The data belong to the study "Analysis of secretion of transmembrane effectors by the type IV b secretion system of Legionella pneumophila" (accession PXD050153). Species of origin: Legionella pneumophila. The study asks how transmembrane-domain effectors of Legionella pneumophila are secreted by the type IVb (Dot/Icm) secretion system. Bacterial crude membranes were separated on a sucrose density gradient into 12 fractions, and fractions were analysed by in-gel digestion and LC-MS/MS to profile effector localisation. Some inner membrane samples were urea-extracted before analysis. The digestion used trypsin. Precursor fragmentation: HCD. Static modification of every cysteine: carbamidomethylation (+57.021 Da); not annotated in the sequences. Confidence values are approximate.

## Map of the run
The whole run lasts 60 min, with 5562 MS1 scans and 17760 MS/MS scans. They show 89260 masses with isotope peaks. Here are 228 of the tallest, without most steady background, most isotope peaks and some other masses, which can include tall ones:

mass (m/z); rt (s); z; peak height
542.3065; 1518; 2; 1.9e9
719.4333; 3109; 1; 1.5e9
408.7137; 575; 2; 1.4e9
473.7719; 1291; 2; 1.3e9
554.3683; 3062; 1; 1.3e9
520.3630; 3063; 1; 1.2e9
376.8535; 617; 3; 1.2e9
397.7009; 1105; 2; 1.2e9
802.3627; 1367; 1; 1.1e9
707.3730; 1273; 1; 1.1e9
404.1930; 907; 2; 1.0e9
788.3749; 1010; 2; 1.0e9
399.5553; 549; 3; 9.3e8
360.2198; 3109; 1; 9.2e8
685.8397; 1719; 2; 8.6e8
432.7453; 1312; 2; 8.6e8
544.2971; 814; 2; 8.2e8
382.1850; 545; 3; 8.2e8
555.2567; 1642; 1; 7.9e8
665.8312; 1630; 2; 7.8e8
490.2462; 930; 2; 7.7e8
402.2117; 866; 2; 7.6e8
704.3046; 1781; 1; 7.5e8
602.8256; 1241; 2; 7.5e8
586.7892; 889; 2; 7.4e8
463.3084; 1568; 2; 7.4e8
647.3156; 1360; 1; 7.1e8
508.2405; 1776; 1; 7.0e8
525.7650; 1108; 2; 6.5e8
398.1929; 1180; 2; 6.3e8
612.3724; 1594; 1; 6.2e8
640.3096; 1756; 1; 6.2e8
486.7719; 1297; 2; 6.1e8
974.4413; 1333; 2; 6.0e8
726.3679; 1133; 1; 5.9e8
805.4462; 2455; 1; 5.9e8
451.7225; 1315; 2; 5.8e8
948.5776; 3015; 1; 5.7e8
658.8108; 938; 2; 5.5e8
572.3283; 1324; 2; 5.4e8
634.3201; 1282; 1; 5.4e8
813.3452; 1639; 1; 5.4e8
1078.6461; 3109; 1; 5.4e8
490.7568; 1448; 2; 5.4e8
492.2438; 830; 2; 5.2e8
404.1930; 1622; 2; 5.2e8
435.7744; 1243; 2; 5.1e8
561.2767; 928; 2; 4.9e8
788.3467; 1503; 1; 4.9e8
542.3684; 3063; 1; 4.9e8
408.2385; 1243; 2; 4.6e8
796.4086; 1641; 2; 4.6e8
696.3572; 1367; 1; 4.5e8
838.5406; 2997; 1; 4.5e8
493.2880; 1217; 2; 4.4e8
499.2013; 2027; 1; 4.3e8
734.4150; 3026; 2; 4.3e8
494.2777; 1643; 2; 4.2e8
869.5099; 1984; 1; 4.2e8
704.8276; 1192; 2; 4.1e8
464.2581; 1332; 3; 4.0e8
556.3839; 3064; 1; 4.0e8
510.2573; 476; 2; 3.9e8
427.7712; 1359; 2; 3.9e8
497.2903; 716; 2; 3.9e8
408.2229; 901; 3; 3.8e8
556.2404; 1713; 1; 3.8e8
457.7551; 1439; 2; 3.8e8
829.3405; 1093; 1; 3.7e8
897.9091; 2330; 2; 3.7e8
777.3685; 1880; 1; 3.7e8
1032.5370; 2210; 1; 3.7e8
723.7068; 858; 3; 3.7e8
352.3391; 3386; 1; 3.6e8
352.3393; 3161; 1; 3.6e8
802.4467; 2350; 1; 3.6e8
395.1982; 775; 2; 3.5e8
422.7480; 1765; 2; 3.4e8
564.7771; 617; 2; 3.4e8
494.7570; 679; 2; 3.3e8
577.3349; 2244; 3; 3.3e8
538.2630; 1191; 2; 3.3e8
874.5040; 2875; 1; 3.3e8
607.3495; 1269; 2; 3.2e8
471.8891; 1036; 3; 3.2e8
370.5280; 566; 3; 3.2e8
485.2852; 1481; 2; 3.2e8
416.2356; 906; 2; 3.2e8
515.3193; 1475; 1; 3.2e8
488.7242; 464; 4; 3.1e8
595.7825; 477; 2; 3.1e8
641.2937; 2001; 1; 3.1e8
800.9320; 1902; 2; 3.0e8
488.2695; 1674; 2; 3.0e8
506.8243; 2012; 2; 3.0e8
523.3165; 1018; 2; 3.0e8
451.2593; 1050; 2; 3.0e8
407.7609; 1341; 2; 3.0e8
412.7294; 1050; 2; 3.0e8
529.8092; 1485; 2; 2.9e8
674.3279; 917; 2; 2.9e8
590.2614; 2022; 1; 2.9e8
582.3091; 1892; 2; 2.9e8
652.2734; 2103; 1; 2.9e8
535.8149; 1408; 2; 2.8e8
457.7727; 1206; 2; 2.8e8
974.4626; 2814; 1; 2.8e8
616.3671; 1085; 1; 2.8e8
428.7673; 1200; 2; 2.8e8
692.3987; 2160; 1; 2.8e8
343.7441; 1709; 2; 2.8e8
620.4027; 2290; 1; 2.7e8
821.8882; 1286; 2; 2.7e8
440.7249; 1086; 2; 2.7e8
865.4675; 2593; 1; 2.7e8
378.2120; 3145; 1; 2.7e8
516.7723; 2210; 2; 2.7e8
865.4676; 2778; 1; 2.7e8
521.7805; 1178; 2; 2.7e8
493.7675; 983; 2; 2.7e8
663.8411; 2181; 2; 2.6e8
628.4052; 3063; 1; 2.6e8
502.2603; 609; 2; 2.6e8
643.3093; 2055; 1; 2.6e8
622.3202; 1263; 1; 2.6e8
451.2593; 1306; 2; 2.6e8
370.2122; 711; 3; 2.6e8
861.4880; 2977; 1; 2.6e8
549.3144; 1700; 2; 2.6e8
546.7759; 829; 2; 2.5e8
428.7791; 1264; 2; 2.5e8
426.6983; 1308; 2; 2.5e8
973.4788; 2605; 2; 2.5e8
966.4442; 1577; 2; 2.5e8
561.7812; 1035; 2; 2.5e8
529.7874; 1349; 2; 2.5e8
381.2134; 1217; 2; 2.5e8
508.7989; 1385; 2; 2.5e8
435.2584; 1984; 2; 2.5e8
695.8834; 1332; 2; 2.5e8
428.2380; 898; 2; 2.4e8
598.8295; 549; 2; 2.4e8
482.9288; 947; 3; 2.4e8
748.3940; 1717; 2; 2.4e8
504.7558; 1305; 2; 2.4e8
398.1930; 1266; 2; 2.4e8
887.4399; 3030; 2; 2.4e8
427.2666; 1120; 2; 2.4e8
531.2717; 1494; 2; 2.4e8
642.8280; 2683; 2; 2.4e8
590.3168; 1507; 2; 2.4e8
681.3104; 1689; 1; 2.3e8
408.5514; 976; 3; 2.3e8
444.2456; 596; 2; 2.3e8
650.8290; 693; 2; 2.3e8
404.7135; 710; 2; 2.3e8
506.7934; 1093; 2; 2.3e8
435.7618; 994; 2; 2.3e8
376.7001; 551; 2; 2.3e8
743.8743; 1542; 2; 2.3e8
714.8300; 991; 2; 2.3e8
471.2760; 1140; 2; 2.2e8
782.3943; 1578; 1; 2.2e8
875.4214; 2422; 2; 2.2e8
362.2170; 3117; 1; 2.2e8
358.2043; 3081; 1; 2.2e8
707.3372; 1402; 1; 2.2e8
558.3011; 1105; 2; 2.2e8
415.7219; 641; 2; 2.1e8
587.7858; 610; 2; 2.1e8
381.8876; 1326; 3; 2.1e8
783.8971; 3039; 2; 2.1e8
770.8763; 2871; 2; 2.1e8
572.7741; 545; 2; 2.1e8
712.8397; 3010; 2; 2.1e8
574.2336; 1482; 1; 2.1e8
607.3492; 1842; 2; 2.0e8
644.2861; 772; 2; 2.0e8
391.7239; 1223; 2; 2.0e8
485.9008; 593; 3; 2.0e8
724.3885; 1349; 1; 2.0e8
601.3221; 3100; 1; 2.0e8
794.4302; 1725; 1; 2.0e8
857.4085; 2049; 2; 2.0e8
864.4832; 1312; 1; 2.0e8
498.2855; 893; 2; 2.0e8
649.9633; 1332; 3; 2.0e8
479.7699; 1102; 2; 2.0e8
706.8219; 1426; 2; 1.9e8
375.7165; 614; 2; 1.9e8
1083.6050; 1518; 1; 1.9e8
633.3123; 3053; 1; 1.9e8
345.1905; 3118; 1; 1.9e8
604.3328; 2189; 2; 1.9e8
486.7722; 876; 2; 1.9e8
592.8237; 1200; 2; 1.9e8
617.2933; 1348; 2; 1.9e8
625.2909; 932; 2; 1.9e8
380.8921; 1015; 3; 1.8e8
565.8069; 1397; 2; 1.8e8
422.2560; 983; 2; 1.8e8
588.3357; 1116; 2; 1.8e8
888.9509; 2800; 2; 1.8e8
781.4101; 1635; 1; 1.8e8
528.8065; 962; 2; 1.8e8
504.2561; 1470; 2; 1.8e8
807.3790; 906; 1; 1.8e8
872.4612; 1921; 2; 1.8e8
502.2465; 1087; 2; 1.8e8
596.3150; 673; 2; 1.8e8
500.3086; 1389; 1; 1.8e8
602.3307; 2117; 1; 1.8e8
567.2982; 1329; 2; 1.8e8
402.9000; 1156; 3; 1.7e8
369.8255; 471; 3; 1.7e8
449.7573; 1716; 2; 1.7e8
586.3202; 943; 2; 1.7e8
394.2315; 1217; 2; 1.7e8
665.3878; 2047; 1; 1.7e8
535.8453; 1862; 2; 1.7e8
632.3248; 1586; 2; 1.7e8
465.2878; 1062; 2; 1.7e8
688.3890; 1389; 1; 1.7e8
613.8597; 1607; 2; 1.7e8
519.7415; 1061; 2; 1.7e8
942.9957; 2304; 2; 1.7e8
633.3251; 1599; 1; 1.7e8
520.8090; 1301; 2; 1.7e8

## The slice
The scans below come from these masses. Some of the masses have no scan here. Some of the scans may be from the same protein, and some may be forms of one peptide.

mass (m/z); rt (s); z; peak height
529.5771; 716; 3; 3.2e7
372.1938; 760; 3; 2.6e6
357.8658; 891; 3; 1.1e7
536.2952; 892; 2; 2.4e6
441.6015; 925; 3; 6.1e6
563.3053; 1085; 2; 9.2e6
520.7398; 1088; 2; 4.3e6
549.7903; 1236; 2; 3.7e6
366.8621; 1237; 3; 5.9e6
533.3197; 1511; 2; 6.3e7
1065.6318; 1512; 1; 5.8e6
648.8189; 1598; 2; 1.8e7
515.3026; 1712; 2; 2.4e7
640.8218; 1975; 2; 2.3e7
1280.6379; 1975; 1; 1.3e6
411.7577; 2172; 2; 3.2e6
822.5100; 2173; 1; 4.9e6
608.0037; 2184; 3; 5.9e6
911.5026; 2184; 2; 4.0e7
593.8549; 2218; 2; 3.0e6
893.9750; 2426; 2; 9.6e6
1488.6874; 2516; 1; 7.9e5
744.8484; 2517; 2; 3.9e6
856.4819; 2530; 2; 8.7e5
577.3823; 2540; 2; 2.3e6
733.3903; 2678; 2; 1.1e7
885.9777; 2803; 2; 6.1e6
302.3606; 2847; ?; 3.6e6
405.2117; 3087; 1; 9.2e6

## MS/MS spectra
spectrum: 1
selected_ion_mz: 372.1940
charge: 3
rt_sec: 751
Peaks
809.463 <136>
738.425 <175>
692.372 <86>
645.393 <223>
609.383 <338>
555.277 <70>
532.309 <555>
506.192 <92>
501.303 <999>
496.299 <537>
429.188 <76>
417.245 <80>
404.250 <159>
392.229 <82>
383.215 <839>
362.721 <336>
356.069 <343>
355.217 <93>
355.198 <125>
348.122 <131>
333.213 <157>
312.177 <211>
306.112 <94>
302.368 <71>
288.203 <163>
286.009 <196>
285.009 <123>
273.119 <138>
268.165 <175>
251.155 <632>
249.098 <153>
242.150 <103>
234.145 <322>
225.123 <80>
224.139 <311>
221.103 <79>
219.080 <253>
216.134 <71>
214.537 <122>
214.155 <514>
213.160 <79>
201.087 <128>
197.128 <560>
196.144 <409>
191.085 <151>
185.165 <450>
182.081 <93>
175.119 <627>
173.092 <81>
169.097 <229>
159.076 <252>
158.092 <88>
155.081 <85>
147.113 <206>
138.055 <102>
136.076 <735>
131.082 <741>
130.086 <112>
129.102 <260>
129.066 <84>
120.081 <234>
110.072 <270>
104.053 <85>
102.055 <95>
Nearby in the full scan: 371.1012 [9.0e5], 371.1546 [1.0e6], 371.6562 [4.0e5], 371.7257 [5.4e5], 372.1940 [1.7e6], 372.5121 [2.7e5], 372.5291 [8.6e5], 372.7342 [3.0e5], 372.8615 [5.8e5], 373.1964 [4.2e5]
Peak assignments:
m/z 175.119: y1 +R
m/z 312.177: y2 +H
m/z 383.215: y3 +A
m/z 496.299: y4 +I
m/z 609.383: y5 +I
m/z 738.425: y6 +E
m/z 809.463: y7 +A
m/z 159.076: b2 +SA
m/z 306.112: b3 +M(ox)
m/z 506.192: b5 +AE
m/z 158.092: y1-NH3
m/z 555.277: b6-CH4SO
m/z 131.082: a2
m/z 348.122: M(ox)AE internal
m/z 102.055: imm E
m/z 104.053: imm M
m/z 110.072: imm H
Call: SAM(ox)AEIIAHR (0.99)
Protein: Integral membrane protein (PIN domain superfamily) (JBJ86_12570, A0AAP3HFD0)

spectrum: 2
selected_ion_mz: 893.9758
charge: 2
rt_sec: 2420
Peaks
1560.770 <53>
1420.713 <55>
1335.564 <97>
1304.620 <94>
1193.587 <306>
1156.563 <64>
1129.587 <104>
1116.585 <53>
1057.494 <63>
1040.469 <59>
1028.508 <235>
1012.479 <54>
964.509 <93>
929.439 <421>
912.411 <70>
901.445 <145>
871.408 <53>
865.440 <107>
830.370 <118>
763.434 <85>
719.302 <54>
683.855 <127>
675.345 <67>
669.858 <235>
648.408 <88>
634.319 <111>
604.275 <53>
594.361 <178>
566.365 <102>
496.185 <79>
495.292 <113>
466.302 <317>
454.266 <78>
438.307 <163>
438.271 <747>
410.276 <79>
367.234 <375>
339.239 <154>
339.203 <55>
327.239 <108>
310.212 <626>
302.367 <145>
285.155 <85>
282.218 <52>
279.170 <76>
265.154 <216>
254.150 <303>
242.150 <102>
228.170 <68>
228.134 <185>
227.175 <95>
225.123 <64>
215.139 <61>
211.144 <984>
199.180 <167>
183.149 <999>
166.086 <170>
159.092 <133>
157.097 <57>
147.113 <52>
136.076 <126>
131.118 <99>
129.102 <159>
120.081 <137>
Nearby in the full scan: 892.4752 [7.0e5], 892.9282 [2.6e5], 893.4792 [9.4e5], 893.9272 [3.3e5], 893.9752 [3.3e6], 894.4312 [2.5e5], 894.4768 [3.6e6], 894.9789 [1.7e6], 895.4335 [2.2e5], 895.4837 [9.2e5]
Peak assignments:
m/z 166.086: y1 +F
m/z 265.154: y2 +V
m/z 1193.587: y10
m/z 1420.713: y12 +VQ
m/z 157.097: b2 +GV
m/z 254.150: b3 +P
m/z 367.234: b4 +I
m/z 466.302: b5 +V
m/z 594.361: b6 +Q
m/z 1129.587: y10-CH4SO
m/z 1304.620: y11-NH3
m/z 129.102: a2
m/z 339.239: a4
m/z 438.307: a5
m/z 566.365: a6
m/z 310.212: VPI internal
m/z 339.203: QPL internal
m/z 438.271: PIVQ internal
m/z 454.266: PLDK internal
m/z 648.408: PIVQPL internal
m/z 120.081: imm F
Call: GVPIVQPLDKDM(ox)NVVF (0.90)
Protein: DUF1189 domain-containing protein (JBJ86_13235, A0AAN5PJ16)

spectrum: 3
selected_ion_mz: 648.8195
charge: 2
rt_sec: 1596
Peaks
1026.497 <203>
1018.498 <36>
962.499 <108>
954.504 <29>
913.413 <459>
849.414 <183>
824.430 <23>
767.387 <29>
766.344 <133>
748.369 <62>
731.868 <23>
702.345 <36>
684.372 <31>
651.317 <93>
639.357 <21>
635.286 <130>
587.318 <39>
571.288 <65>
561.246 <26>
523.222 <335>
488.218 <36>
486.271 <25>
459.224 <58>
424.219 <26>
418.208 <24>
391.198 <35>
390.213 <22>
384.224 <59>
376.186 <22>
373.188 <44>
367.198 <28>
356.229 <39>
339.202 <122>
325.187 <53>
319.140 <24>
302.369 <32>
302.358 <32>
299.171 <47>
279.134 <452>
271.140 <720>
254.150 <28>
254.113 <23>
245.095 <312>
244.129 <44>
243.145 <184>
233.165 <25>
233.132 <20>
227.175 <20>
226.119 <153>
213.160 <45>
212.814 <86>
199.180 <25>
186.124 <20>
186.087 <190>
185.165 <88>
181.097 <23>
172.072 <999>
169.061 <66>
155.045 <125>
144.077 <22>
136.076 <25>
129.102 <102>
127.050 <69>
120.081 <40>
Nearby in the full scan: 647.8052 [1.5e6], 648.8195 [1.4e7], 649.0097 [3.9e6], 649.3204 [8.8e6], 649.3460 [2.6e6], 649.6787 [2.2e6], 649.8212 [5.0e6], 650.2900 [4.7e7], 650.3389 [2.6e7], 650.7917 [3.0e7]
Peak assignments:
m/z 279.134: y2 +PY
m/z 523.222: y4 +PM(ox)
m/z 651.317: y5 +K
m/z 766.344: y6 +D
m/z 913.413: y7 +F
m/z 1026.497: y8 +I
m/z 172.072: b2 +GN
m/z 271.140: b3 +V
m/z 384.224: b4 +I
m/z 1018.498: b9
m/z 459.224: y4-CH4SO
m/z 587.318: y5-CH4SO
m/z 702.345: y6-CH4SO
m/z 849.414: y7-CH4SO
m/z 962.499: y8-CH4SO
m/z 155.045: b2-NH3
m/z 254.113: b3-NH3
m/z 367.198: b4-NH3
m/z 954.504: b9-CH4SO
m/z 144.077: a2
m/z 243.145: a3
m/z 356.229: a4
m/z 185.165: VI-CO internal
m/z 213.160: VI internal
m/z 244.129: DK internal
m/z 245.095: PM(ox) internal
m/z 373.188: KPM(ox) internal
m/z 376.186: IFD internal
m/z 391.198: FDK internal
m/z 488.218: DKPM(ox) internal
m/z 120.081: imm F
m/z 136.076: imm Y
Call: GNVIFDKPM(ox)PY (0.99)
Protein: DUF1189 domain-containing protein (JBJ86_13235, A0AAN5PJ16)

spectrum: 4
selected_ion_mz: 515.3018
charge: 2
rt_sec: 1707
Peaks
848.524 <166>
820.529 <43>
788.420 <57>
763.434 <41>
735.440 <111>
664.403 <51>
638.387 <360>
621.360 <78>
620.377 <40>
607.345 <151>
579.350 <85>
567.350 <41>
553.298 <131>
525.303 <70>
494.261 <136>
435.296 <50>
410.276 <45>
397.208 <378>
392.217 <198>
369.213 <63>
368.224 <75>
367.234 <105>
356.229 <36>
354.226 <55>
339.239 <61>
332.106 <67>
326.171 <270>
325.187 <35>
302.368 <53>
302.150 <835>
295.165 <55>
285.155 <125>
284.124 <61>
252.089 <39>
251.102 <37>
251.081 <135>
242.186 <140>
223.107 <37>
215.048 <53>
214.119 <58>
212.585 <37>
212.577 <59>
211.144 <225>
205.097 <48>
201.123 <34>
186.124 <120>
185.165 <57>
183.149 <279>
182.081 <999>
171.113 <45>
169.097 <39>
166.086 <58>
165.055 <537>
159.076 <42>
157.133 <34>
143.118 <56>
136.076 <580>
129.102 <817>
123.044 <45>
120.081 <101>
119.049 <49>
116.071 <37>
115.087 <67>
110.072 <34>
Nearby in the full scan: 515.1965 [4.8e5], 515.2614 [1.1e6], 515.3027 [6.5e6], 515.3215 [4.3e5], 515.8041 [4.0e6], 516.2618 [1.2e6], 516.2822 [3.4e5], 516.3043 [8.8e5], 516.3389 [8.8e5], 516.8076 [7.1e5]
Peak assignments:
m/z 182.081: y1 +Y
m/z 295.165: y2 +I
m/z 392.217: y3 +P
m/z 788.420: y7
m/z 242.186: b2 +LK
m/z 339.239: b3 +P
m/z 567.350: b5 +ID
m/z 638.387: b6 +A
m/z 735.440: b7 +P
m/z 368.224: b7++
m/z 848.524: b8 +I
m/z 435.296: b4-NH3
m/z 620.377: b6-H2O
m/z 621.360: b6-NH3
m/z 820.529: a8
m/z 284.124: DAP internal
m/z 326.171: PID internal
m/z 397.208: PIDA internal
m/z 494.261: PIDAP internal
m/z 607.345: PIDAPI internal
m/z 136.076: imm Y
Call: LKPIDAPIY (0.98)
Protein: DUF1189 domain-containing protein (JBJ86_13235, A0AAN5PJ16)

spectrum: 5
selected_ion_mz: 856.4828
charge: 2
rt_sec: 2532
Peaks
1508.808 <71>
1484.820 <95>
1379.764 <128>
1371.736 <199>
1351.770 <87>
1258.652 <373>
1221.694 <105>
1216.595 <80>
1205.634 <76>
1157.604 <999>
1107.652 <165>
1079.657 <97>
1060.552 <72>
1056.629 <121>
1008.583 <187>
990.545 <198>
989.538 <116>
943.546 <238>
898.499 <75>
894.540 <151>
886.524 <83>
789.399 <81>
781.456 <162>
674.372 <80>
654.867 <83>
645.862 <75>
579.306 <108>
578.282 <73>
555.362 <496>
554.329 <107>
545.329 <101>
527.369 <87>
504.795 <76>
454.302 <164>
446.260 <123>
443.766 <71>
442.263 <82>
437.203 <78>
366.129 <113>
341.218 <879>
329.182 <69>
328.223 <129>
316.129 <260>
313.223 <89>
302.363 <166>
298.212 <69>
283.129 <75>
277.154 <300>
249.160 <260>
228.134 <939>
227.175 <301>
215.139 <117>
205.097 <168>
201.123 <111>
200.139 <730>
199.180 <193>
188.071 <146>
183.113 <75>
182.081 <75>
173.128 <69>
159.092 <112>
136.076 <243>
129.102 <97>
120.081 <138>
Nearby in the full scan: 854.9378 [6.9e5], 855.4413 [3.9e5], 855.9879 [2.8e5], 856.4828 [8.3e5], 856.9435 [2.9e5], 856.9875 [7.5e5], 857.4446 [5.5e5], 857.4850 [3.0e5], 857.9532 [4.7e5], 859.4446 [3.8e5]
Peak assignments:
m/z 446.260: y4
m/z 545.329: y5 +V
m/z 674.372: y6 +E
m/z 789.399: y7 +D
m/z 1060.552: y10 +ASL
m/z 1157.604: y11 +P
m/z 579.306: y11++
m/z 1258.652: y12 +T
m/z 1371.736: y13 +L
m/z 1484.820: y14 +L
m/z 228.134: b2 +NI
m/z 341.218: b3 +L
m/z 454.302: b4 +L
m/z 129.102: y1-H2O
m/z 200.139: a2
m/z 313.223: a3
m/z 173.128: SL-CO internal
m/z 183.113: SL-H2O internal
m/z 199.180: IL-CO internal
m/z 201.123: SL internal
m/z 215.139: LT internal
m/z 227.175: IL internal
m/z 328.223: LLT internal
Call: NILLTPASLDEVGIEK (0.90)
Protein: Metalloprotease TldD (tldD, A0AAN5PG15)

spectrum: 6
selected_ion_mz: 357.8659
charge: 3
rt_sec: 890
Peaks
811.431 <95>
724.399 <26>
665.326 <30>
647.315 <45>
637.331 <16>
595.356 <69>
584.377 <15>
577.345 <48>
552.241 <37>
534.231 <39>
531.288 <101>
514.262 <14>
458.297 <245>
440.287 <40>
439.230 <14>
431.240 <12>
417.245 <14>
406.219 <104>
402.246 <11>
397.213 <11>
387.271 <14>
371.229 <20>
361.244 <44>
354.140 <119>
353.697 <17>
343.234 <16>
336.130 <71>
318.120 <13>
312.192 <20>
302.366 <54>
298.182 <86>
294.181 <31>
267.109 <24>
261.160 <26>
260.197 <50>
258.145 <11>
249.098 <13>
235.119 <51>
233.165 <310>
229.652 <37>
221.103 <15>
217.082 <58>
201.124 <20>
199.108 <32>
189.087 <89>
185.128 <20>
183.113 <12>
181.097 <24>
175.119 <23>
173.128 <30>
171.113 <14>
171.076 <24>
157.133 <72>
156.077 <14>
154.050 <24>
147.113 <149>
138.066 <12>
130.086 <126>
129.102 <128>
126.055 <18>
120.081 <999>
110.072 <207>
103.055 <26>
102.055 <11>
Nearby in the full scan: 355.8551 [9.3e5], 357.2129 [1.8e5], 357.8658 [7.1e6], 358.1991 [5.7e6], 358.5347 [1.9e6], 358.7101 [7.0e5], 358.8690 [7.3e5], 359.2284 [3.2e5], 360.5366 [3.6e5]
Peak assignments:
m/z 147.113: y1 +K
m/z 260.197: y2 +I
m/z 361.244: y3 +T
m/z 458.297: y4 +P
m/z 229.652: y4++
m/z 595.356: y5 +H
m/z 298.182: y5++
m/z 724.399: y6 +E
m/z 811.431: y7 +S
m/z 406.219: y7++
m/z 261.160: b2 +FI
m/z 129.102: y1-H2O
m/z 130.086: y1-NH3
m/z 343.234: y3-H2O
m/z 440.287: y4-H2O
m/z 577.345: y5-H2O
m/z 353.697: y6-H2O++
m/z 397.213: y7-H2O++
m/z 233.165: a2
m/z 171.113: PT-CO internal
m/z 173.128: IS-CO internal
m/z 181.097: PT-H2O internal
m/z 183.113: IS-H2O internal
m/z 189.087: SE-CO internal
m/z 199.108: PT internal
m/z 201.124: IS internal
m/z 217.082: SE internal
m/z 235.119: HP internal
m/z 249.098: EH-H2O internal
m/z 267.109: EH internal
m/z 294.181: PTI-H2O internal
m/z 312.192: PTI internal
m/z 336.130: SEH-H2O internal
m/z 354.140: SEH internal
m/z 102.055: imm E
m/z 110.072: imm H
m/z 120.081: imm F
Call: FISEHPTIK (0.99)
Protein: TerC family protein (JBJ86_03185, A0AAN5PG63)

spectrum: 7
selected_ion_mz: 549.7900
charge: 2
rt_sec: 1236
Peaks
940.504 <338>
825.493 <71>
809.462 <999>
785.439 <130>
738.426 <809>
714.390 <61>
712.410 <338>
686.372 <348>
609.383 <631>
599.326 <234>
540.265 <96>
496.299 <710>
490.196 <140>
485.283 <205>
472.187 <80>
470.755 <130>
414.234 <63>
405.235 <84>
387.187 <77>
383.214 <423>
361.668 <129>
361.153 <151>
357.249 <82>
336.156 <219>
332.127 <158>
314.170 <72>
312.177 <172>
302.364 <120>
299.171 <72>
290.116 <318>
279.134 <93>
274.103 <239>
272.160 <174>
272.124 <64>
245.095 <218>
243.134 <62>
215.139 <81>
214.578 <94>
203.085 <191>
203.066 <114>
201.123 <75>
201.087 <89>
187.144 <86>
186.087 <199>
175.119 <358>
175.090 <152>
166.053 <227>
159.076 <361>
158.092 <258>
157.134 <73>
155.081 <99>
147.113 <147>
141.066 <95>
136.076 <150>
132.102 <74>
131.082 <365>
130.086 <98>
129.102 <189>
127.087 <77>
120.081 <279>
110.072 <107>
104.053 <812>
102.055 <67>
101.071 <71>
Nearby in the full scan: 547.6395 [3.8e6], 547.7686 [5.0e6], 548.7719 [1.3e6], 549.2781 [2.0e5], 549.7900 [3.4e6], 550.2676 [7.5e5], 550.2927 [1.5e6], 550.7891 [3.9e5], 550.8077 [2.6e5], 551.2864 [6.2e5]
Compared with scan 1, this peptide measures about 15.99 Da lighter. Shared peaks include that scan's b2, y1, y2, y3, y4, y5, y6 and y7. Moved by the same mass: that scan's b3 to 290.116, b5 to 490.196.
Peak assignments:
m/z 175.119: y1 +R
m/z 312.177: y2 +H
m/z 383.214: y3 +A
m/z 496.299: y4 +I
m/z 609.383: y5 +I
m/z 738.426: y6 +E
m/z 809.462: y7 +A
m/z 405.235: y7++
m/z 940.504: y8 +M
m/z 470.755: y8++
m/z 159.076: b2 +SA
m/z 290.116: b3 +M
m/z 361.153: b4 +A
m/z 490.196: b5 +E
m/z 158.092: y1-NH3
m/z 141.066: b2-H2O
m/z 472.187: b5-H2O
m/z 131.082: a2
m/z 175.090: AM-CO internal
m/z 201.087: AE internal
m/z 203.085: AM internal
m/z 215.139: EI-CO internal
m/z 243.134: EI internal
m/z 314.170: AEI internal
m/z 332.127: MAE internal
m/z 102.055: imm E
m/z 104.053: imm M
m/z 110.072: imm H
Call: SAMAEIIAHR (0.99)
Protein: Integral membrane protein (PIN domain superfamily) (JBJ86_12570, A0AAP3HFD0)

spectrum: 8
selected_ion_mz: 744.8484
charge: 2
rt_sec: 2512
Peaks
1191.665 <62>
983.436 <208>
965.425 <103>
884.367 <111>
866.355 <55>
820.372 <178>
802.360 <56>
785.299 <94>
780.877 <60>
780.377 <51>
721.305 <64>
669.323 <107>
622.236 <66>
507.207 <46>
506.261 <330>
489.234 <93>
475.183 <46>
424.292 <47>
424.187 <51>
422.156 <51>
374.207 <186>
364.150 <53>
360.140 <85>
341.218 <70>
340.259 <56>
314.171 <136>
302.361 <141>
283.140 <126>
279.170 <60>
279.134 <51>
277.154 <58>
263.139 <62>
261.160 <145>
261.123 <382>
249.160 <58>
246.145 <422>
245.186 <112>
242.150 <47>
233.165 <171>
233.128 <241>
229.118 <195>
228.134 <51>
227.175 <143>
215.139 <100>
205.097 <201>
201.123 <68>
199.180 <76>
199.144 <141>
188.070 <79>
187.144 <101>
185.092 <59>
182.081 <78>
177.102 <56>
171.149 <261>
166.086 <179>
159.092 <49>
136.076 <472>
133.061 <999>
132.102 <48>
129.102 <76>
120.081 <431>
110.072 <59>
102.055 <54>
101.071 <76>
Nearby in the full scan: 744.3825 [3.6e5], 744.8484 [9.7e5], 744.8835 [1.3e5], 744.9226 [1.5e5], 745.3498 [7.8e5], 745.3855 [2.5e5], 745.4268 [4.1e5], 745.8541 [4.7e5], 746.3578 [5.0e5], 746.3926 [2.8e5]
Peak assignments:
m/z 133.061: y1 +N
m/z 246.145: y2 +L
m/z 506.261: y4 +PY
m/z 669.323: y5 +Y
m/z 199.144: b2 +VV
m/z 314.171: b3 +D
m/z 820.372: b7
m/z 983.436: b8 +Y
m/z 228.134: y2-H2O
m/z 229.118: y2-NH3
m/z 489.234: y4-NH3
m/z 802.360: b7-H2O
m/z 965.425: b8-H2O
m/z 171.149: a2
m/z 233.128: YP-CO internal
m/z 249.160: YL-CO internal
m/z 261.123: YP internal
m/z 277.154: YL internal
m/z 360.140: TEE internal
m/z 364.150: DFT internal
m/z 374.207: PYL internal
m/z 422.156: EEY internal
m/z 424.187: YPY internal
m/z 507.207: FTEE internal
m/z 102.055: imm E
m/z 120.081: imm F
m/z 136.076: imm Y
Call: VVDFTEEYPYLN (0.99)
Protein: DUF1189 domain-containing protein (JBJ86_13235, A0AAN5PJ16)

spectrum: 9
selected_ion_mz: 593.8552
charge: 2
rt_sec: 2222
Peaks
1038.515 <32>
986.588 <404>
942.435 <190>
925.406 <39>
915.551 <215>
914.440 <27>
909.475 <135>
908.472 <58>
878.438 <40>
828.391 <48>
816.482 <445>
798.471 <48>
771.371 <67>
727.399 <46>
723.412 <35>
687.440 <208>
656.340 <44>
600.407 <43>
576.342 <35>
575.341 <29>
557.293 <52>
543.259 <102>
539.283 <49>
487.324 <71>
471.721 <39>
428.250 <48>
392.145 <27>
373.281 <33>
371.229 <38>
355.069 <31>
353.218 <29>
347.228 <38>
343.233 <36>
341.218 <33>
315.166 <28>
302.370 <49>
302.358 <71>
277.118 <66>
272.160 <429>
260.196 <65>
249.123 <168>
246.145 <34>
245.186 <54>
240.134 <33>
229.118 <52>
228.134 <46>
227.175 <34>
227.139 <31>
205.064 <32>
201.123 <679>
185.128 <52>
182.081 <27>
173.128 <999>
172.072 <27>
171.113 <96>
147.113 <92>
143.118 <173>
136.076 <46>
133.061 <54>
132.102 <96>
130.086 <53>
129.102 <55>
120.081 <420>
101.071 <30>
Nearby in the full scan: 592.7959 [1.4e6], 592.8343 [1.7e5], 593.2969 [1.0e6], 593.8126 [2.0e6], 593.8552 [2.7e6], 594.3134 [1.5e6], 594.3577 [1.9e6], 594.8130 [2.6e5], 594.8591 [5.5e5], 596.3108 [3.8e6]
Peak assignments:
m/z 147.113: y1 +K
m/z 260.196: y2 +I
m/z 373.281: y3 +L
m/z 487.324: y4 +N
m/z 600.407: y5 +L
m/z 687.440: y6 +S
m/z 816.482: y7 +E
m/z 915.551: y8 +V
m/z 986.588: y9 +A
m/z 201.123: b2 +SL
m/z 272.160: b3 +A
m/z 371.229: b4 +V
m/z 129.102: y1-H2O
m/z 130.086: y1-NH3
m/z 798.471: y7-H2O
m/z 353.218: b4-H2O
m/z 173.128: a2
m/z 343.233: a4
m/z 143.118: AV-CO internal
m/z 171.113: AV internal
m/z 185.128: LA internal
m/z 227.175: LI internal
m/z 228.134: LN internal
m/z 229.118: VE internal
m/z 315.166: SLN internal
m/z 341.218: LNL internal
m/z 428.250: SLNL internal
Call: SLAVESLNLIK (0.99)
Protein: TerC family protein (JBJ86_03185, A0AAN5PG63)

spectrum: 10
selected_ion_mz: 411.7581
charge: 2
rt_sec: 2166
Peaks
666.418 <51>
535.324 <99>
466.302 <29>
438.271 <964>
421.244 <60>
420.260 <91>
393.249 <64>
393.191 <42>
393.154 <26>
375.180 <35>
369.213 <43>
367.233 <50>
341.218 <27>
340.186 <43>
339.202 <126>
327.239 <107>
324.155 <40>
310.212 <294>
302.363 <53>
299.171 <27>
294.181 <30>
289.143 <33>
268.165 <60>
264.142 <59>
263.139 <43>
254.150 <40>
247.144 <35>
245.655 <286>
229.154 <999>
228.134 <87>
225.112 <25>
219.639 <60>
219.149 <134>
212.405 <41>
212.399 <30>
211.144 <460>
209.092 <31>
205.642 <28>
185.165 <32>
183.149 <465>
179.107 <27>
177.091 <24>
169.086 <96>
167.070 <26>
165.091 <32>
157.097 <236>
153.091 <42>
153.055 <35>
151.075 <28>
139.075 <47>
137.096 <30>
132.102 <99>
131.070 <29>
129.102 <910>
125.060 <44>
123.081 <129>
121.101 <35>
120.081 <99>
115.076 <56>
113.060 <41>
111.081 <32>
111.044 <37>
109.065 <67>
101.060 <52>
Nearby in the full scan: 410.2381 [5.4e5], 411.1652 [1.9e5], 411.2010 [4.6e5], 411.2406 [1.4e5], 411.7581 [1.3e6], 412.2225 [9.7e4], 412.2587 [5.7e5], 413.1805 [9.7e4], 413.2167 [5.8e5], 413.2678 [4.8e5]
Relative to scan 2, the neutral mass is about 964.44 Da lighter. Recurring here: that scan's b2, b3, b4 and b5. Moved by the same mass: that scan's y10 to 229.154 (y2 here).
Peak assignments:
m/z 132.102: y1 +L
m/z 229.154: y2 +P
m/z 666.418: y6
m/z 157.097: b2 +GV
m/z 254.150: b3 +P
m/z 367.233: b4 +I
m/z 466.302: b5 +V
m/z 211.144: y2-H2O
m/z 339.202: y3-H2O
m/z 340.186: y3-NH3
m/z 438.271: y4-H2O
m/z 129.102: a2
m/z 310.212: VPI internal
m/z 341.218: IVQ internal
m/z 535.324: PIVQP internal
Call: GVPIVQPL (0.99)
Protein: DUF1189 domain-containing protein (JBJ86_13235, A0AAN5PJ16)

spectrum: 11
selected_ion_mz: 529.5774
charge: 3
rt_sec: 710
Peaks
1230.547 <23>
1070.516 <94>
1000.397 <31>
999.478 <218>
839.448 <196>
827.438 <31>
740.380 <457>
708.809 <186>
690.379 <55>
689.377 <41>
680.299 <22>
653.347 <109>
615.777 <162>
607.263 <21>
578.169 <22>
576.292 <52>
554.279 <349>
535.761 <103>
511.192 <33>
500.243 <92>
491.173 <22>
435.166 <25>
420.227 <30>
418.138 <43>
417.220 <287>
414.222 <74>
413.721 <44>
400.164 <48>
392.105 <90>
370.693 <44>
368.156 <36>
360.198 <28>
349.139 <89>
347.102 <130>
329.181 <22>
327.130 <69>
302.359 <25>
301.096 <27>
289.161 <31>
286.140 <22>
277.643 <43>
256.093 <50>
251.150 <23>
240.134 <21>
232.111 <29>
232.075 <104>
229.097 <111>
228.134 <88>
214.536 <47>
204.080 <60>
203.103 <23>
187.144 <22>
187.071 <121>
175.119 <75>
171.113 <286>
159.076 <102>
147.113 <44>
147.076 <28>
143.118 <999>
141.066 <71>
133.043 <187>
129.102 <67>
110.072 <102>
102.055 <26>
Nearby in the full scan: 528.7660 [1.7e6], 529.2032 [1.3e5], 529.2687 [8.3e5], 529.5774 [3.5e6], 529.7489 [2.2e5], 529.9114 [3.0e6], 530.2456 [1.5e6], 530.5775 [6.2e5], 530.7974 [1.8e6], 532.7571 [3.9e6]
Peak assignments: none
Call: unidentified

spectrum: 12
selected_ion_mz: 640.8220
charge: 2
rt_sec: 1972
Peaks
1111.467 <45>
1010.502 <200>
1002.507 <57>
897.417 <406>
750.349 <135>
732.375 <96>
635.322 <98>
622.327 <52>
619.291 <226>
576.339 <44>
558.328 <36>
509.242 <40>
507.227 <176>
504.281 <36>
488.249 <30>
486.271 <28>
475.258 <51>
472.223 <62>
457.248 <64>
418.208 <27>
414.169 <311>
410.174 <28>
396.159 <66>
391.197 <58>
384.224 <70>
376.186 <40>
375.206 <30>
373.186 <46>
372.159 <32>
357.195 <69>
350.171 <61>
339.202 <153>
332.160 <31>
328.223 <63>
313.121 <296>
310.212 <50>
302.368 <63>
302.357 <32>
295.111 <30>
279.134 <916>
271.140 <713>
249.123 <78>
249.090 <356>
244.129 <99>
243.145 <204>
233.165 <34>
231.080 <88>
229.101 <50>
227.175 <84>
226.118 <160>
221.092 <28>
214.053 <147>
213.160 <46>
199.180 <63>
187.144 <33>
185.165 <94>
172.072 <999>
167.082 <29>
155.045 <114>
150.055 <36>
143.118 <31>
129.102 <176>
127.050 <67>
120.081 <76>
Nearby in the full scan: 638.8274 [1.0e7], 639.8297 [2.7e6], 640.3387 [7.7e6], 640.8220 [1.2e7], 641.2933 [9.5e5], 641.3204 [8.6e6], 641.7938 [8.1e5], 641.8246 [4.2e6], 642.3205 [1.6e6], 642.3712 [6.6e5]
Compared with scan 3, this peptide measures about 15.99 Da lighter. Recurring here: that scan's b2, b3, b4 and y2. Shifted by that mass: that scan's b9 to 1002.507, y4 to 507.227, y5 to 635.322, y6 to 750.349, y7 to 897.417.
Peak assignments:
m/z 279.134: y2 +PY
m/z 410.174: y3 +M
m/z 507.227: y4 +P
m/z 635.322: y5 +K
m/z 750.349: y6 +D
m/z 897.417: y7 +F
m/z 1010.502: y8 +I
m/z 172.072: b2 +GN
m/z 271.140: b3 +V
m/z 384.224: b4 +I
m/z 1002.507: b9
m/z 155.045: b2-NH3
m/z 243.145: a3
m/z 185.165: VI-CO internal
m/z 213.160: VI internal
m/z 229.101: PM internal
m/z 244.129: DK internal
m/z 357.195: KPM internal
m/z 376.186: IFD internal
m/z 391.197: FDK internal
m/z 472.223: DKPM internal
m/z 475.258: VIFD internal
m/z 488.249: FDKP internal
m/z 504.281: IFDK internal
m/z 120.081: imm F
Call: GNVIFDKPMPY (0.99)
Protein: DUF1189 domain-containing protein (JBJ86_13235, A0AAN5PJ16)

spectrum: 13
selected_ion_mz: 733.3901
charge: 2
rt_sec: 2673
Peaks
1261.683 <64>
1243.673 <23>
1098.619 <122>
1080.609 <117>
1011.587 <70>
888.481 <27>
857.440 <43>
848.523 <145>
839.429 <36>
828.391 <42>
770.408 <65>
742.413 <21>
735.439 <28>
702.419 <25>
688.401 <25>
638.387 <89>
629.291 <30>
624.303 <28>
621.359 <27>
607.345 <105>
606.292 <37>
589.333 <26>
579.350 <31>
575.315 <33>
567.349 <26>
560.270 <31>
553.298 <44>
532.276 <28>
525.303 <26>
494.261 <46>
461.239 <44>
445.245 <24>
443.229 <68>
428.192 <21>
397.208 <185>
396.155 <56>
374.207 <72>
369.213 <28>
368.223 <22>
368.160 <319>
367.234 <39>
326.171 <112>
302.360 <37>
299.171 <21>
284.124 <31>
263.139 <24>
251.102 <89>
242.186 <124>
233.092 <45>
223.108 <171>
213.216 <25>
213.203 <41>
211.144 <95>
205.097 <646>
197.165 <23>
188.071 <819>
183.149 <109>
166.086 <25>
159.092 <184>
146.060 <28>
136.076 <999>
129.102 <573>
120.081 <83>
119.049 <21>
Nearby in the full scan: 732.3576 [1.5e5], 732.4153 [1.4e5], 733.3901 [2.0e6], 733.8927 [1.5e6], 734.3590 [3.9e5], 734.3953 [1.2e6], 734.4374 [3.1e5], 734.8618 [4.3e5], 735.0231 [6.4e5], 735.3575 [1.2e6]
Against scan 4, the neutral mass is about 436.18 Da heavier. Shared peaks include scan 4's b2, b5, b6, b7, b7++ and b8. Shifted by that mass: scan 4's y3 to 828.391 (y6 here).
Peak assignments:
m/z 205.097: y1 +W
m/z 368.160: y2 +Y
m/z 828.391: y6
m/z 242.186: b2 +LK
m/z 567.349: b5 +PID
m/z 638.387: b6 +A
m/z 735.439: b7 +P
m/z 368.223: b7++
m/z 848.523: b8 +I
m/z 1011.587: b9 +Y
m/z 1098.619: b10 +S
m/z 1261.683: b11 +Y
m/z 621.359: b6-NH3
m/z 1080.609: b10-H2O
m/z 1243.673: b11-H2O
m/z 183.149: PI-CO internal
m/z 211.144: PI internal
m/z 223.108: YS-CO internal
m/z 233.092: YS-H2O internal
m/z 251.102: YS internal
m/z 284.124: DAP internal
m/z 326.171: PID internal
m/z 374.207: PIY internal
m/z 397.208: PIDA internal
m/z 445.245: APIY internal
m/z 461.239: PIYS internal
m/z 494.261: PIDAP internal
m/z 607.345: PIDAPI internal
m/z 624.303: PIYSY internal
m/z 136.076: imm Y
m/z 159.092: imm W
Call: LKPIDAPIYSYW (0.99)
Protein: DUF1189 domain-containing protein (JBJ86_13235, A0AAN5PJ16)

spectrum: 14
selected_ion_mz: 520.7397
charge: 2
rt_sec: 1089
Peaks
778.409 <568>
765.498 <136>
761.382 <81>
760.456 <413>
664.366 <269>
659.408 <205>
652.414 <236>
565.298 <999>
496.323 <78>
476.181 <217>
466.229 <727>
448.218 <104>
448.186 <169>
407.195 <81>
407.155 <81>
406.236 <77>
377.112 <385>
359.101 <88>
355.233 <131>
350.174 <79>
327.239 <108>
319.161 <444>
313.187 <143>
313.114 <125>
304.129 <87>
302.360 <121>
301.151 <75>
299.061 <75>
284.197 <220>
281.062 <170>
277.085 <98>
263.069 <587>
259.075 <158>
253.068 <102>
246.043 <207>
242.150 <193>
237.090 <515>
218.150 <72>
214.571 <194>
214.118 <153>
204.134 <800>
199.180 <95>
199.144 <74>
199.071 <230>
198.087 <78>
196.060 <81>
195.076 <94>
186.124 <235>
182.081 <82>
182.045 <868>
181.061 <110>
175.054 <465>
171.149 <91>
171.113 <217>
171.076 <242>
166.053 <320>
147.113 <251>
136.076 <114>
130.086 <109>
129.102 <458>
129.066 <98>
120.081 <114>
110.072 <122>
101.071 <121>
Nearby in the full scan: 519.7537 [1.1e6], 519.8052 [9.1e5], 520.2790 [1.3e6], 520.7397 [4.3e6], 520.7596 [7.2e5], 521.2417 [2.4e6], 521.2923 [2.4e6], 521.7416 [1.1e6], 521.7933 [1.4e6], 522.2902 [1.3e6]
Peak assignments:
m/z 147.113: y1 +K
m/z 204.134: y2 +G
m/z 319.161: y3 +D
m/z 466.229: y4 +F
m/z 565.298: y5 +V
m/z 664.366: y6 +V
m/z 778.409: y7 +N
m/z 263.069: b2 +DM(ox)
m/z 377.112: b3 +N
m/z 476.181: b4 +V
m/z 129.102: y1-H2O
m/z 130.086: y1-NH3
m/z 186.124: y2-H2O
m/z 301.151: y3-H2O
m/z 448.218: y4-H2O
m/z 761.382: y7-NH3
m/z 199.071: b2-CH4SO
m/z 313.114: b3-CH4SO
m/z 359.101: b3-H2O
m/z 448.186: a4
m/z 171.149: VV-CO internal
m/z 199.144: VV internal
m/z 214.118: NV internal
m/z 313.187: NVV internal
m/z 120.081: imm F
Call: DM(ox)NVVFDGK (0.99)
Protein: DUF1189 domain-containing protein (JBJ86_13235, A0AAN5PJ16)

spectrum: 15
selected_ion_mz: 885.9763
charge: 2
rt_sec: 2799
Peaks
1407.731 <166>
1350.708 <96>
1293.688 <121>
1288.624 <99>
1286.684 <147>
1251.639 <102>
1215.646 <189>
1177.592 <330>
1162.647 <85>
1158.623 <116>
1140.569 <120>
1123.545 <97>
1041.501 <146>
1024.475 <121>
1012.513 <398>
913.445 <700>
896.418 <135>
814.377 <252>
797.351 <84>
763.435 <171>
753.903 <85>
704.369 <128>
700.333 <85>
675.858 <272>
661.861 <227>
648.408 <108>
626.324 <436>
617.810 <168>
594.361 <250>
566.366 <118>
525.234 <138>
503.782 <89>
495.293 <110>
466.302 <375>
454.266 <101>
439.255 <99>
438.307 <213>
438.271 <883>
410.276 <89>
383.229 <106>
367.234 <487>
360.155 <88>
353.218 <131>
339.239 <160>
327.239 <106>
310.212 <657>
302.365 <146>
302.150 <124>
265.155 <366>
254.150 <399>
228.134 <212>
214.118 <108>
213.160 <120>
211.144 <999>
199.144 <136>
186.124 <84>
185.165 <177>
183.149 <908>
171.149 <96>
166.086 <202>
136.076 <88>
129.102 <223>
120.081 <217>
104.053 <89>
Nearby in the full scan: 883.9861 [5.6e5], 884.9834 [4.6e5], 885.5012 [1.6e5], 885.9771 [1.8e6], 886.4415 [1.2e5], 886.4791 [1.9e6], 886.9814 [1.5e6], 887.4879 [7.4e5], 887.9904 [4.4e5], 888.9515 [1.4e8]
Relative to scan 2, this peptide measures about 16.00 Da lighter. Recurring here: scan 2's b3, b4, b5, b6, y1 and y2. Shifted by that mass: that scan's y10 to 1177.592.
Peak assignments:
m/z 166.086: y1 +F
m/z 265.155: y2 +V
m/z 1177.592: y10
m/z 254.150: b3 +GVP
m/z 367.234: b4 +I
m/z 466.302: b5 +V
m/z 594.361: b6 +Q
m/z 1162.647: b11
m/z 1293.688: b12 +M
m/z 1407.731: b13 +N
m/z 704.369: b13++
m/z 753.903: b14++ +V
m/z 1288.624: y11-NH3
m/z 129.102: a2
m/z 339.239: a4
m/z 438.307: a5
m/z 566.366: a6
m/z 310.212: VPI internal
m/z 438.271: PIVQ internal
m/z 454.266: PLDK internal
m/z 648.408: PIVQPL internal
m/z 700.333: PLDKDM internal
m/z 104.053: imm M
m/z 120.081: imm F
Call: GVPIVQPLDKDMNVVF (0.99)
Protein: DUF1189 domain-containing protein (JBJ86_13235, A0AAN5PJ16)

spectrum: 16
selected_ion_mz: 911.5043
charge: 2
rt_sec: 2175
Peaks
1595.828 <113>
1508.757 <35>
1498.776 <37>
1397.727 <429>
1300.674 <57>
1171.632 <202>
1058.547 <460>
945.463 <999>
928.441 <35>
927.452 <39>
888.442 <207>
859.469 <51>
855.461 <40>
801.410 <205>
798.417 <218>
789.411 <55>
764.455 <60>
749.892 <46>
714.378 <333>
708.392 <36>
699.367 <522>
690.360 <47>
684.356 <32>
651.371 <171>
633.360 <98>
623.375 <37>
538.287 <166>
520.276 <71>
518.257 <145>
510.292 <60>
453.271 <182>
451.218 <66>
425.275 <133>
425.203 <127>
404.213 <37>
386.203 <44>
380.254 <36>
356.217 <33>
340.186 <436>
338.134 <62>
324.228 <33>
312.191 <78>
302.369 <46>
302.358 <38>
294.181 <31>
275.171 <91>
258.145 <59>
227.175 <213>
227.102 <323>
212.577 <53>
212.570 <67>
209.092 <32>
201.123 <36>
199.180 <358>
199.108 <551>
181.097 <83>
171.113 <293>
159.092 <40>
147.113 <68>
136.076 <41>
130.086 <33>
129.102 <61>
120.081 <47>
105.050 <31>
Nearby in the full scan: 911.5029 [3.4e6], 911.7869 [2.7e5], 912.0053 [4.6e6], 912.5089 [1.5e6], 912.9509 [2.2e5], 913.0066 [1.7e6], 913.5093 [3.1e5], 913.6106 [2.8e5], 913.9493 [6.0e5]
Peak assignments:
m/z 147.113: y1 +K
m/z 275.171: y2 +Q
m/z 404.213: y3 +E
m/z 518.257: y4 +N
m/z 714.378: y6 +PV
m/z 801.410: y7 +S
m/z 888.442: y8 +S
m/z 945.463: y9 +G
m/z 1058.547: y10 +L
m/z 1171.632: y11 +L
m/z 1300.674: y12 +E
m/z 1397.727: y13 +P
m/z 699.367: y13++
m/z 1498.776: y14 +T
m/z 749.892: y14++
m/z 1595.828: y15 +P
m/z 798.417: y15++
m/z 227.175: b2 +LL
m/z 324.228: b3 +P
m/z 425.275: b4 +T
m/z 651.371: b6 +PE
m/z 764.455: b7 +L
m/z 129.102: y1-H2O
m/z 130.086: y1-NH3
m/z 258.145: y2-NH3
m/z 386.203: y3-H2O
m/z 927.452: y9-H2O
m/z 928.441: y9-NH3
m/z 690.360: y13-H2O++
m/z 789.411: y15-H2O++
m/z 633.360: b6-H2O
m/z 199.180: a2
m/z 623.375: a6
m/z 171.113: LG internal
m/z 181.097: PT-H2O internal
m/z 199.108: PT internal
m/z 209.092: PE-H2O internal
m/z 227.102: PE internal
m/z 294.181: LPT-H2O internal
m/z 312.191: LPT internal
m/z 340.186: PEL internal
m/z 356.217: ELL internal
m/z 425.203: PTPE internal
m/z 453.271: PELL internal
m/z 510.292: PELLG internal
m/z 538.287: PTPEL internal
Call: LLPTPELLGSSPVNEQK (0.99)
Protein: DUF1189 domain-containing protein (JBJ86_13235, A0AAN5PJ16)

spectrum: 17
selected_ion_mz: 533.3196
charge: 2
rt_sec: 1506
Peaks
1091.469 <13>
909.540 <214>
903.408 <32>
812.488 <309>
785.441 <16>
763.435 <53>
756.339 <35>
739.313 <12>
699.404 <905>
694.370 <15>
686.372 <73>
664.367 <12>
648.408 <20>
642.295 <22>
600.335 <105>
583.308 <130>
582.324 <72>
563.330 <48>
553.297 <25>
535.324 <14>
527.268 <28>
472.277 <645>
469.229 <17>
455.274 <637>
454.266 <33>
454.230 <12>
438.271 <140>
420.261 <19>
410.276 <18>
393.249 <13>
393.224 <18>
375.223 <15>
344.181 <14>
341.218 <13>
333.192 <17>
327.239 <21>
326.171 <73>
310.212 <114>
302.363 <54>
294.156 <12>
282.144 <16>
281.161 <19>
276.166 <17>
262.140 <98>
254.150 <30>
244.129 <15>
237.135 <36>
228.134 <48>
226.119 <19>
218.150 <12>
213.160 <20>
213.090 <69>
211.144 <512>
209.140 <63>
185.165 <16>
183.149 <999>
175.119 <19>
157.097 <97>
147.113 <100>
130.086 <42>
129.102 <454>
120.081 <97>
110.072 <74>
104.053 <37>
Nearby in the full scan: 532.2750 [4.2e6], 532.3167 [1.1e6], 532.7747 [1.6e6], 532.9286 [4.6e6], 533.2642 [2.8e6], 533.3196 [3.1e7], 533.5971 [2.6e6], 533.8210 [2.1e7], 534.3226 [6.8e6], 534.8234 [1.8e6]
Against scan 10, the neutral mass is about 243.12 Da heavier. The peaks in common include scan 10's b2 and b3. Moved by the same mass: scan 10's y1 to 375.223 (y3 here), y2 to 472.277 (y4 here), y6 to 909.540 (y8 here).
Peak assignments:
m/z 147.113: y1 +K
m/z 262.140: y2 +D
m/z 375.223: y3 +L
m/z 472.277: y4 +P
m/z 600.335: y5 +Q
m/z 699.404: y6 +V
m/z 812.488: y7 +I
m/z 909.540: y8 +P
m/z 455.274: y8++
m/z 157.097: b2 +GV
m/z 254.150: b3 +P
m/z 130.086: y1-NH3
m/z 244.129: y2-H2O
m/z 454.266: y4-H2O
m/z 582.324: y5-H2O
m/z 583.308: y5-NH3
m/z 129.102: a2
m/z 183.149: PI-CO internal
m/z 185.165: IV-CO internal
m/z 211.144: PI internal
m/z 213.160: IV internal
m/z 226.119: QP internal
m/z 228.134: VQ internal
m/z 310.212: VPI internal
m/z 326.171: PLD internal
m/z 341.218: IVQ internal
m/z 438.271: PIVQ internal
m/z 454.230: QPLD internal
m/z 535.324: PIVQP internal
m/z 648.408: PIVQPL internal
Call: GVPIVQPLDK (0.99)
Protein: DUF1189 domain-containing protein (JBJ86_13235, A0AAN5PJ16)

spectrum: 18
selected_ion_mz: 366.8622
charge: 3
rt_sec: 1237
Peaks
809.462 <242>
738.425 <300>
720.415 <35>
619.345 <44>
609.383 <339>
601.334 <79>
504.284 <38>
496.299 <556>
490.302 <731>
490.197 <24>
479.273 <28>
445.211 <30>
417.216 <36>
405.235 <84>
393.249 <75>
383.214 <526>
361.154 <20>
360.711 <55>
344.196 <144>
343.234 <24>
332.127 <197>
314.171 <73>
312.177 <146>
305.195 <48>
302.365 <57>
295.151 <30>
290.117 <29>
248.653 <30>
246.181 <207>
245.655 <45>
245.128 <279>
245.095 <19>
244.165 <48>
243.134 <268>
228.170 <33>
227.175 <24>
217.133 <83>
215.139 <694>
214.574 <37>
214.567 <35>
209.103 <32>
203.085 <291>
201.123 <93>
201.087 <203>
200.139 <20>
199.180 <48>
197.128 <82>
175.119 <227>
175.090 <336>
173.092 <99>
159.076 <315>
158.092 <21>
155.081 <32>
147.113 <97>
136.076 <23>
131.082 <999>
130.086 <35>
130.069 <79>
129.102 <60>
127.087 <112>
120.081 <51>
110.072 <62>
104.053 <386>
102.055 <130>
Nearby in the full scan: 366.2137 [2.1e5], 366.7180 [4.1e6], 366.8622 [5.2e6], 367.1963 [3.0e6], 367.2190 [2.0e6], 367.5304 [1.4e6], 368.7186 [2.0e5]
The same neutral mass as scan 7, in a different charge state and at about the same time. Recurring here: that scan's y1, y2, y3, y4, y5, y6, y7 and y7++.
Peak assignments:
m/z 175.119: y1 +R
m/z 312.177: y2 +H
m/z 383.214: y3 +A
m/z 496.299: y4 +I
m/z 248.653: y4++
m/z 609.383: y5 +I
m/z 305.195: y5++
m/z 738.425: y6 +E
m/z 809.462: y7 +A
m/z 405.235: y7++
m/z 314.171: y8+++ +M
m/z 159.076: b2 +SA
m/z 290.117: b3 +M
m/z 361.154: b4 +A
m/z 490.197: b5 +E
m/z 158.092: y1-NH3
m/z 295.151: y2-NH3
m/z 479.273: y4-NH3
m/z 720.415: y6-H2O
m/z 360.711: y6-H2O++
m/z 131.082: a2
m/z 173.092: AE-CO internal
m/z 175.090: AM-CO internal
m/z 199.180: II-CO internal
m/z 201.087: AE internal
m/z 203.085: AM internal
m/z 209.103: AH internal
m/z 215.139: EI-CO internal
m/z 227.175: II internal
m/z 243.134: EI internal
m/z 332.127: MAE internal
m/z 445.211: MAEI internal
m/z 102.055: imm E
m/z 104.053: imm M
m/z 110.072: imm H
Call: SAMAEIIAHR (0.99)
Protein: Integral membrane protein (PIN domain superfamily) (JBJ86_12570, A0AAP3HFD0)

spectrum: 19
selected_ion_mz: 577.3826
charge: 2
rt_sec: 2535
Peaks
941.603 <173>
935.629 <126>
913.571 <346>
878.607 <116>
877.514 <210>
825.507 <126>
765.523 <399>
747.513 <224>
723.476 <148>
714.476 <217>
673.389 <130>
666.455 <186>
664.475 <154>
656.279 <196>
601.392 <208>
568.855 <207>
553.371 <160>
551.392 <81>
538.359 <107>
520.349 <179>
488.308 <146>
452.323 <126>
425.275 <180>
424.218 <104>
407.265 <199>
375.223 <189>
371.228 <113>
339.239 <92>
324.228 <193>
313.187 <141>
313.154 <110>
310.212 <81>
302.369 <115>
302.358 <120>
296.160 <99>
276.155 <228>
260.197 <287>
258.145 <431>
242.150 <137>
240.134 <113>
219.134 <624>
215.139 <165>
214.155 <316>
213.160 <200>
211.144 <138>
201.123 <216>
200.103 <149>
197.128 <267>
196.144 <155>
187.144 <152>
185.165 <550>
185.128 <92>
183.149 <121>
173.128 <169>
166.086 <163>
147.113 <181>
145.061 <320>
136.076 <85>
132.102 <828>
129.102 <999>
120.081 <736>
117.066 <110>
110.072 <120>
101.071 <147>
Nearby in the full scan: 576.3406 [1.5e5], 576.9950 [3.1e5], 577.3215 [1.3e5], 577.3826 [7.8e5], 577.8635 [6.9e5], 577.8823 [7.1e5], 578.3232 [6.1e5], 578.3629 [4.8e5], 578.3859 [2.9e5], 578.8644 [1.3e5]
Peak assignments:
m/z 132.102: y1 +L
m/z 219.134: y2 +S
m/z 276.155: y3 +G
m/z 941.603: y9
m/z 213.160: b2 +LV
m/z 551.392: b5 +KPI
m/z 664.475: b6 +L
m/z 765.523: b7 +T
m/z 878.607: b8 +I
m/z 935.629: b9 +G
m/z 201.123: y2-H2O
m/z 258.145: y3-H2O
m/z 371.228: y4-H2O
m/z 324.228: b3-NH3
m/z 747.513: b7-H2O
m/z 185.165: a2
m/z 339.239: KPI internal
m/z 425.275: PILT internal
m/z 452.323: KPIL internal
m/z 538.359: PILTI internal
Call: LVKPILTIGSL (0.99)
Protein: TerC family protein (JBJ86_03185, A0AAN5PG63)

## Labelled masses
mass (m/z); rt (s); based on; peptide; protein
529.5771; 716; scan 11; not assigned; -
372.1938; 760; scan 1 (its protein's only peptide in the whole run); SAM(ox)AEIIAHR; Integral membrane protein (PIN domain superfamily) (A0AAP3HFD0) (rests on one peptide)
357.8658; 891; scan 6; FISEHPTIK; TerC family protein (A0AAN5PG63)
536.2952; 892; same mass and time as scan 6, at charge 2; FISEHPTIK; TerC family protein (A0AAN5PG63)
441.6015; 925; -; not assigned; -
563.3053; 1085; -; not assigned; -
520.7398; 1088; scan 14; DM(ox)NVVFDGK; DUF1189 domain-containing protein (A0AAN5PJ16)
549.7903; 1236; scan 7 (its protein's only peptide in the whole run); SAMAEIIAHR; Integral membrane protein (PIN domain superfamily) (A0AAP3HFD0) (rests on one peptide)
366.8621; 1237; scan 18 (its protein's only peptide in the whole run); SAMAEIIAHR; Integral membrane protein (PIN domain superfamily) (A0AAP3HFD0) (rests on one peptide)
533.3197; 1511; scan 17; GVPIVQPLDK; DUF1189 domain-containing protein (A0AAN5PJ16)
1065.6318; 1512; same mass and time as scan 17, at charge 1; GVPIVQPLDK; DUF1189 domain-containing protein (A0AAN5PJ16)
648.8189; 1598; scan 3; GNVIFDKPM(ox)PY; DUF1189 domain-containing protein (A0AAN5PJ16)
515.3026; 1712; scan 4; LKPIDAPIY; DUF1189 domain-containing protein (A0AAN5PJ16)
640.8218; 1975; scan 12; GNVIFDKPMPY; DUF1189 domain-containing protein (A0AAN5PJ16)
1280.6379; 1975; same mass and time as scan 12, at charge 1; GNVIFDKPMPY; DUF1189 domain-containing protein (A0AAN5PJ16)
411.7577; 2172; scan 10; GVPIVQPL; DUF1189 domain-containing protein (A0AAN5PJ16)
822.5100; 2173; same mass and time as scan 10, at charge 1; GVPIVQPL; DUF1189 domain-containing protein (A0AAN5PJ16)
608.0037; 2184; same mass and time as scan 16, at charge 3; LLPTPELLGSSPVNEQK; DUF1189 domain-containing protein (A0AAN5PJ16)
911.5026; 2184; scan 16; LLPTPELLGSSPVNEQK; DUF1189 domain-containing protein (A0AAN5PJ16)
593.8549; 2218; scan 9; SLAVESLNLIK; TerC family protein (A0AAN5PG63)
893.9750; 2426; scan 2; GVPIVQPLDKDM(ox)NVVF; DUF1189 domain-containing protein (A0AAN5PJ16)
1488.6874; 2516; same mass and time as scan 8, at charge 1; VVDFTEEYPYLN; DUF1189 domain-containing protein (A0AAN5PJ16)
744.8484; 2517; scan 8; VVDFTEEYPYLN; DUF1189 domain-containing protein (A0AAN5PJ16)
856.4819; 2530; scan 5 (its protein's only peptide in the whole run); NILLTPASLDEVGIEK; tldD (rests on one peptide)
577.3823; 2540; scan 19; LVKPILTIGSL; TerC family protein (A0AAN5PG63)
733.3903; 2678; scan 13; LKPIDAPIYSYW; DUF1189 domain-containing protein (A0AAN5PJ16)
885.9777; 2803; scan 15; GVPIVQPLDKDMNVVF; DUF1189 domain-containing protein (A0AAN5PJ16)
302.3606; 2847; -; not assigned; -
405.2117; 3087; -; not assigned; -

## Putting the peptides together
- Scans 2, 3, 4, 8, 10, 12, 13, 14, 15, 16 and 17: 9 peptides of DUF1189 domain-containing protein (JBJ86_13235, A0AAN5PJ16). These scans cover residues 22-33, 103-113, 132-143 and 154-189 of its 305 residues.
- Scans 6, 9 and 19: 3 peptides of TerC family protein (JBJ86_03185, A0AAN5PG63). These scans cover residues 68-78, 178-186 and 221-231 of its 243 residues.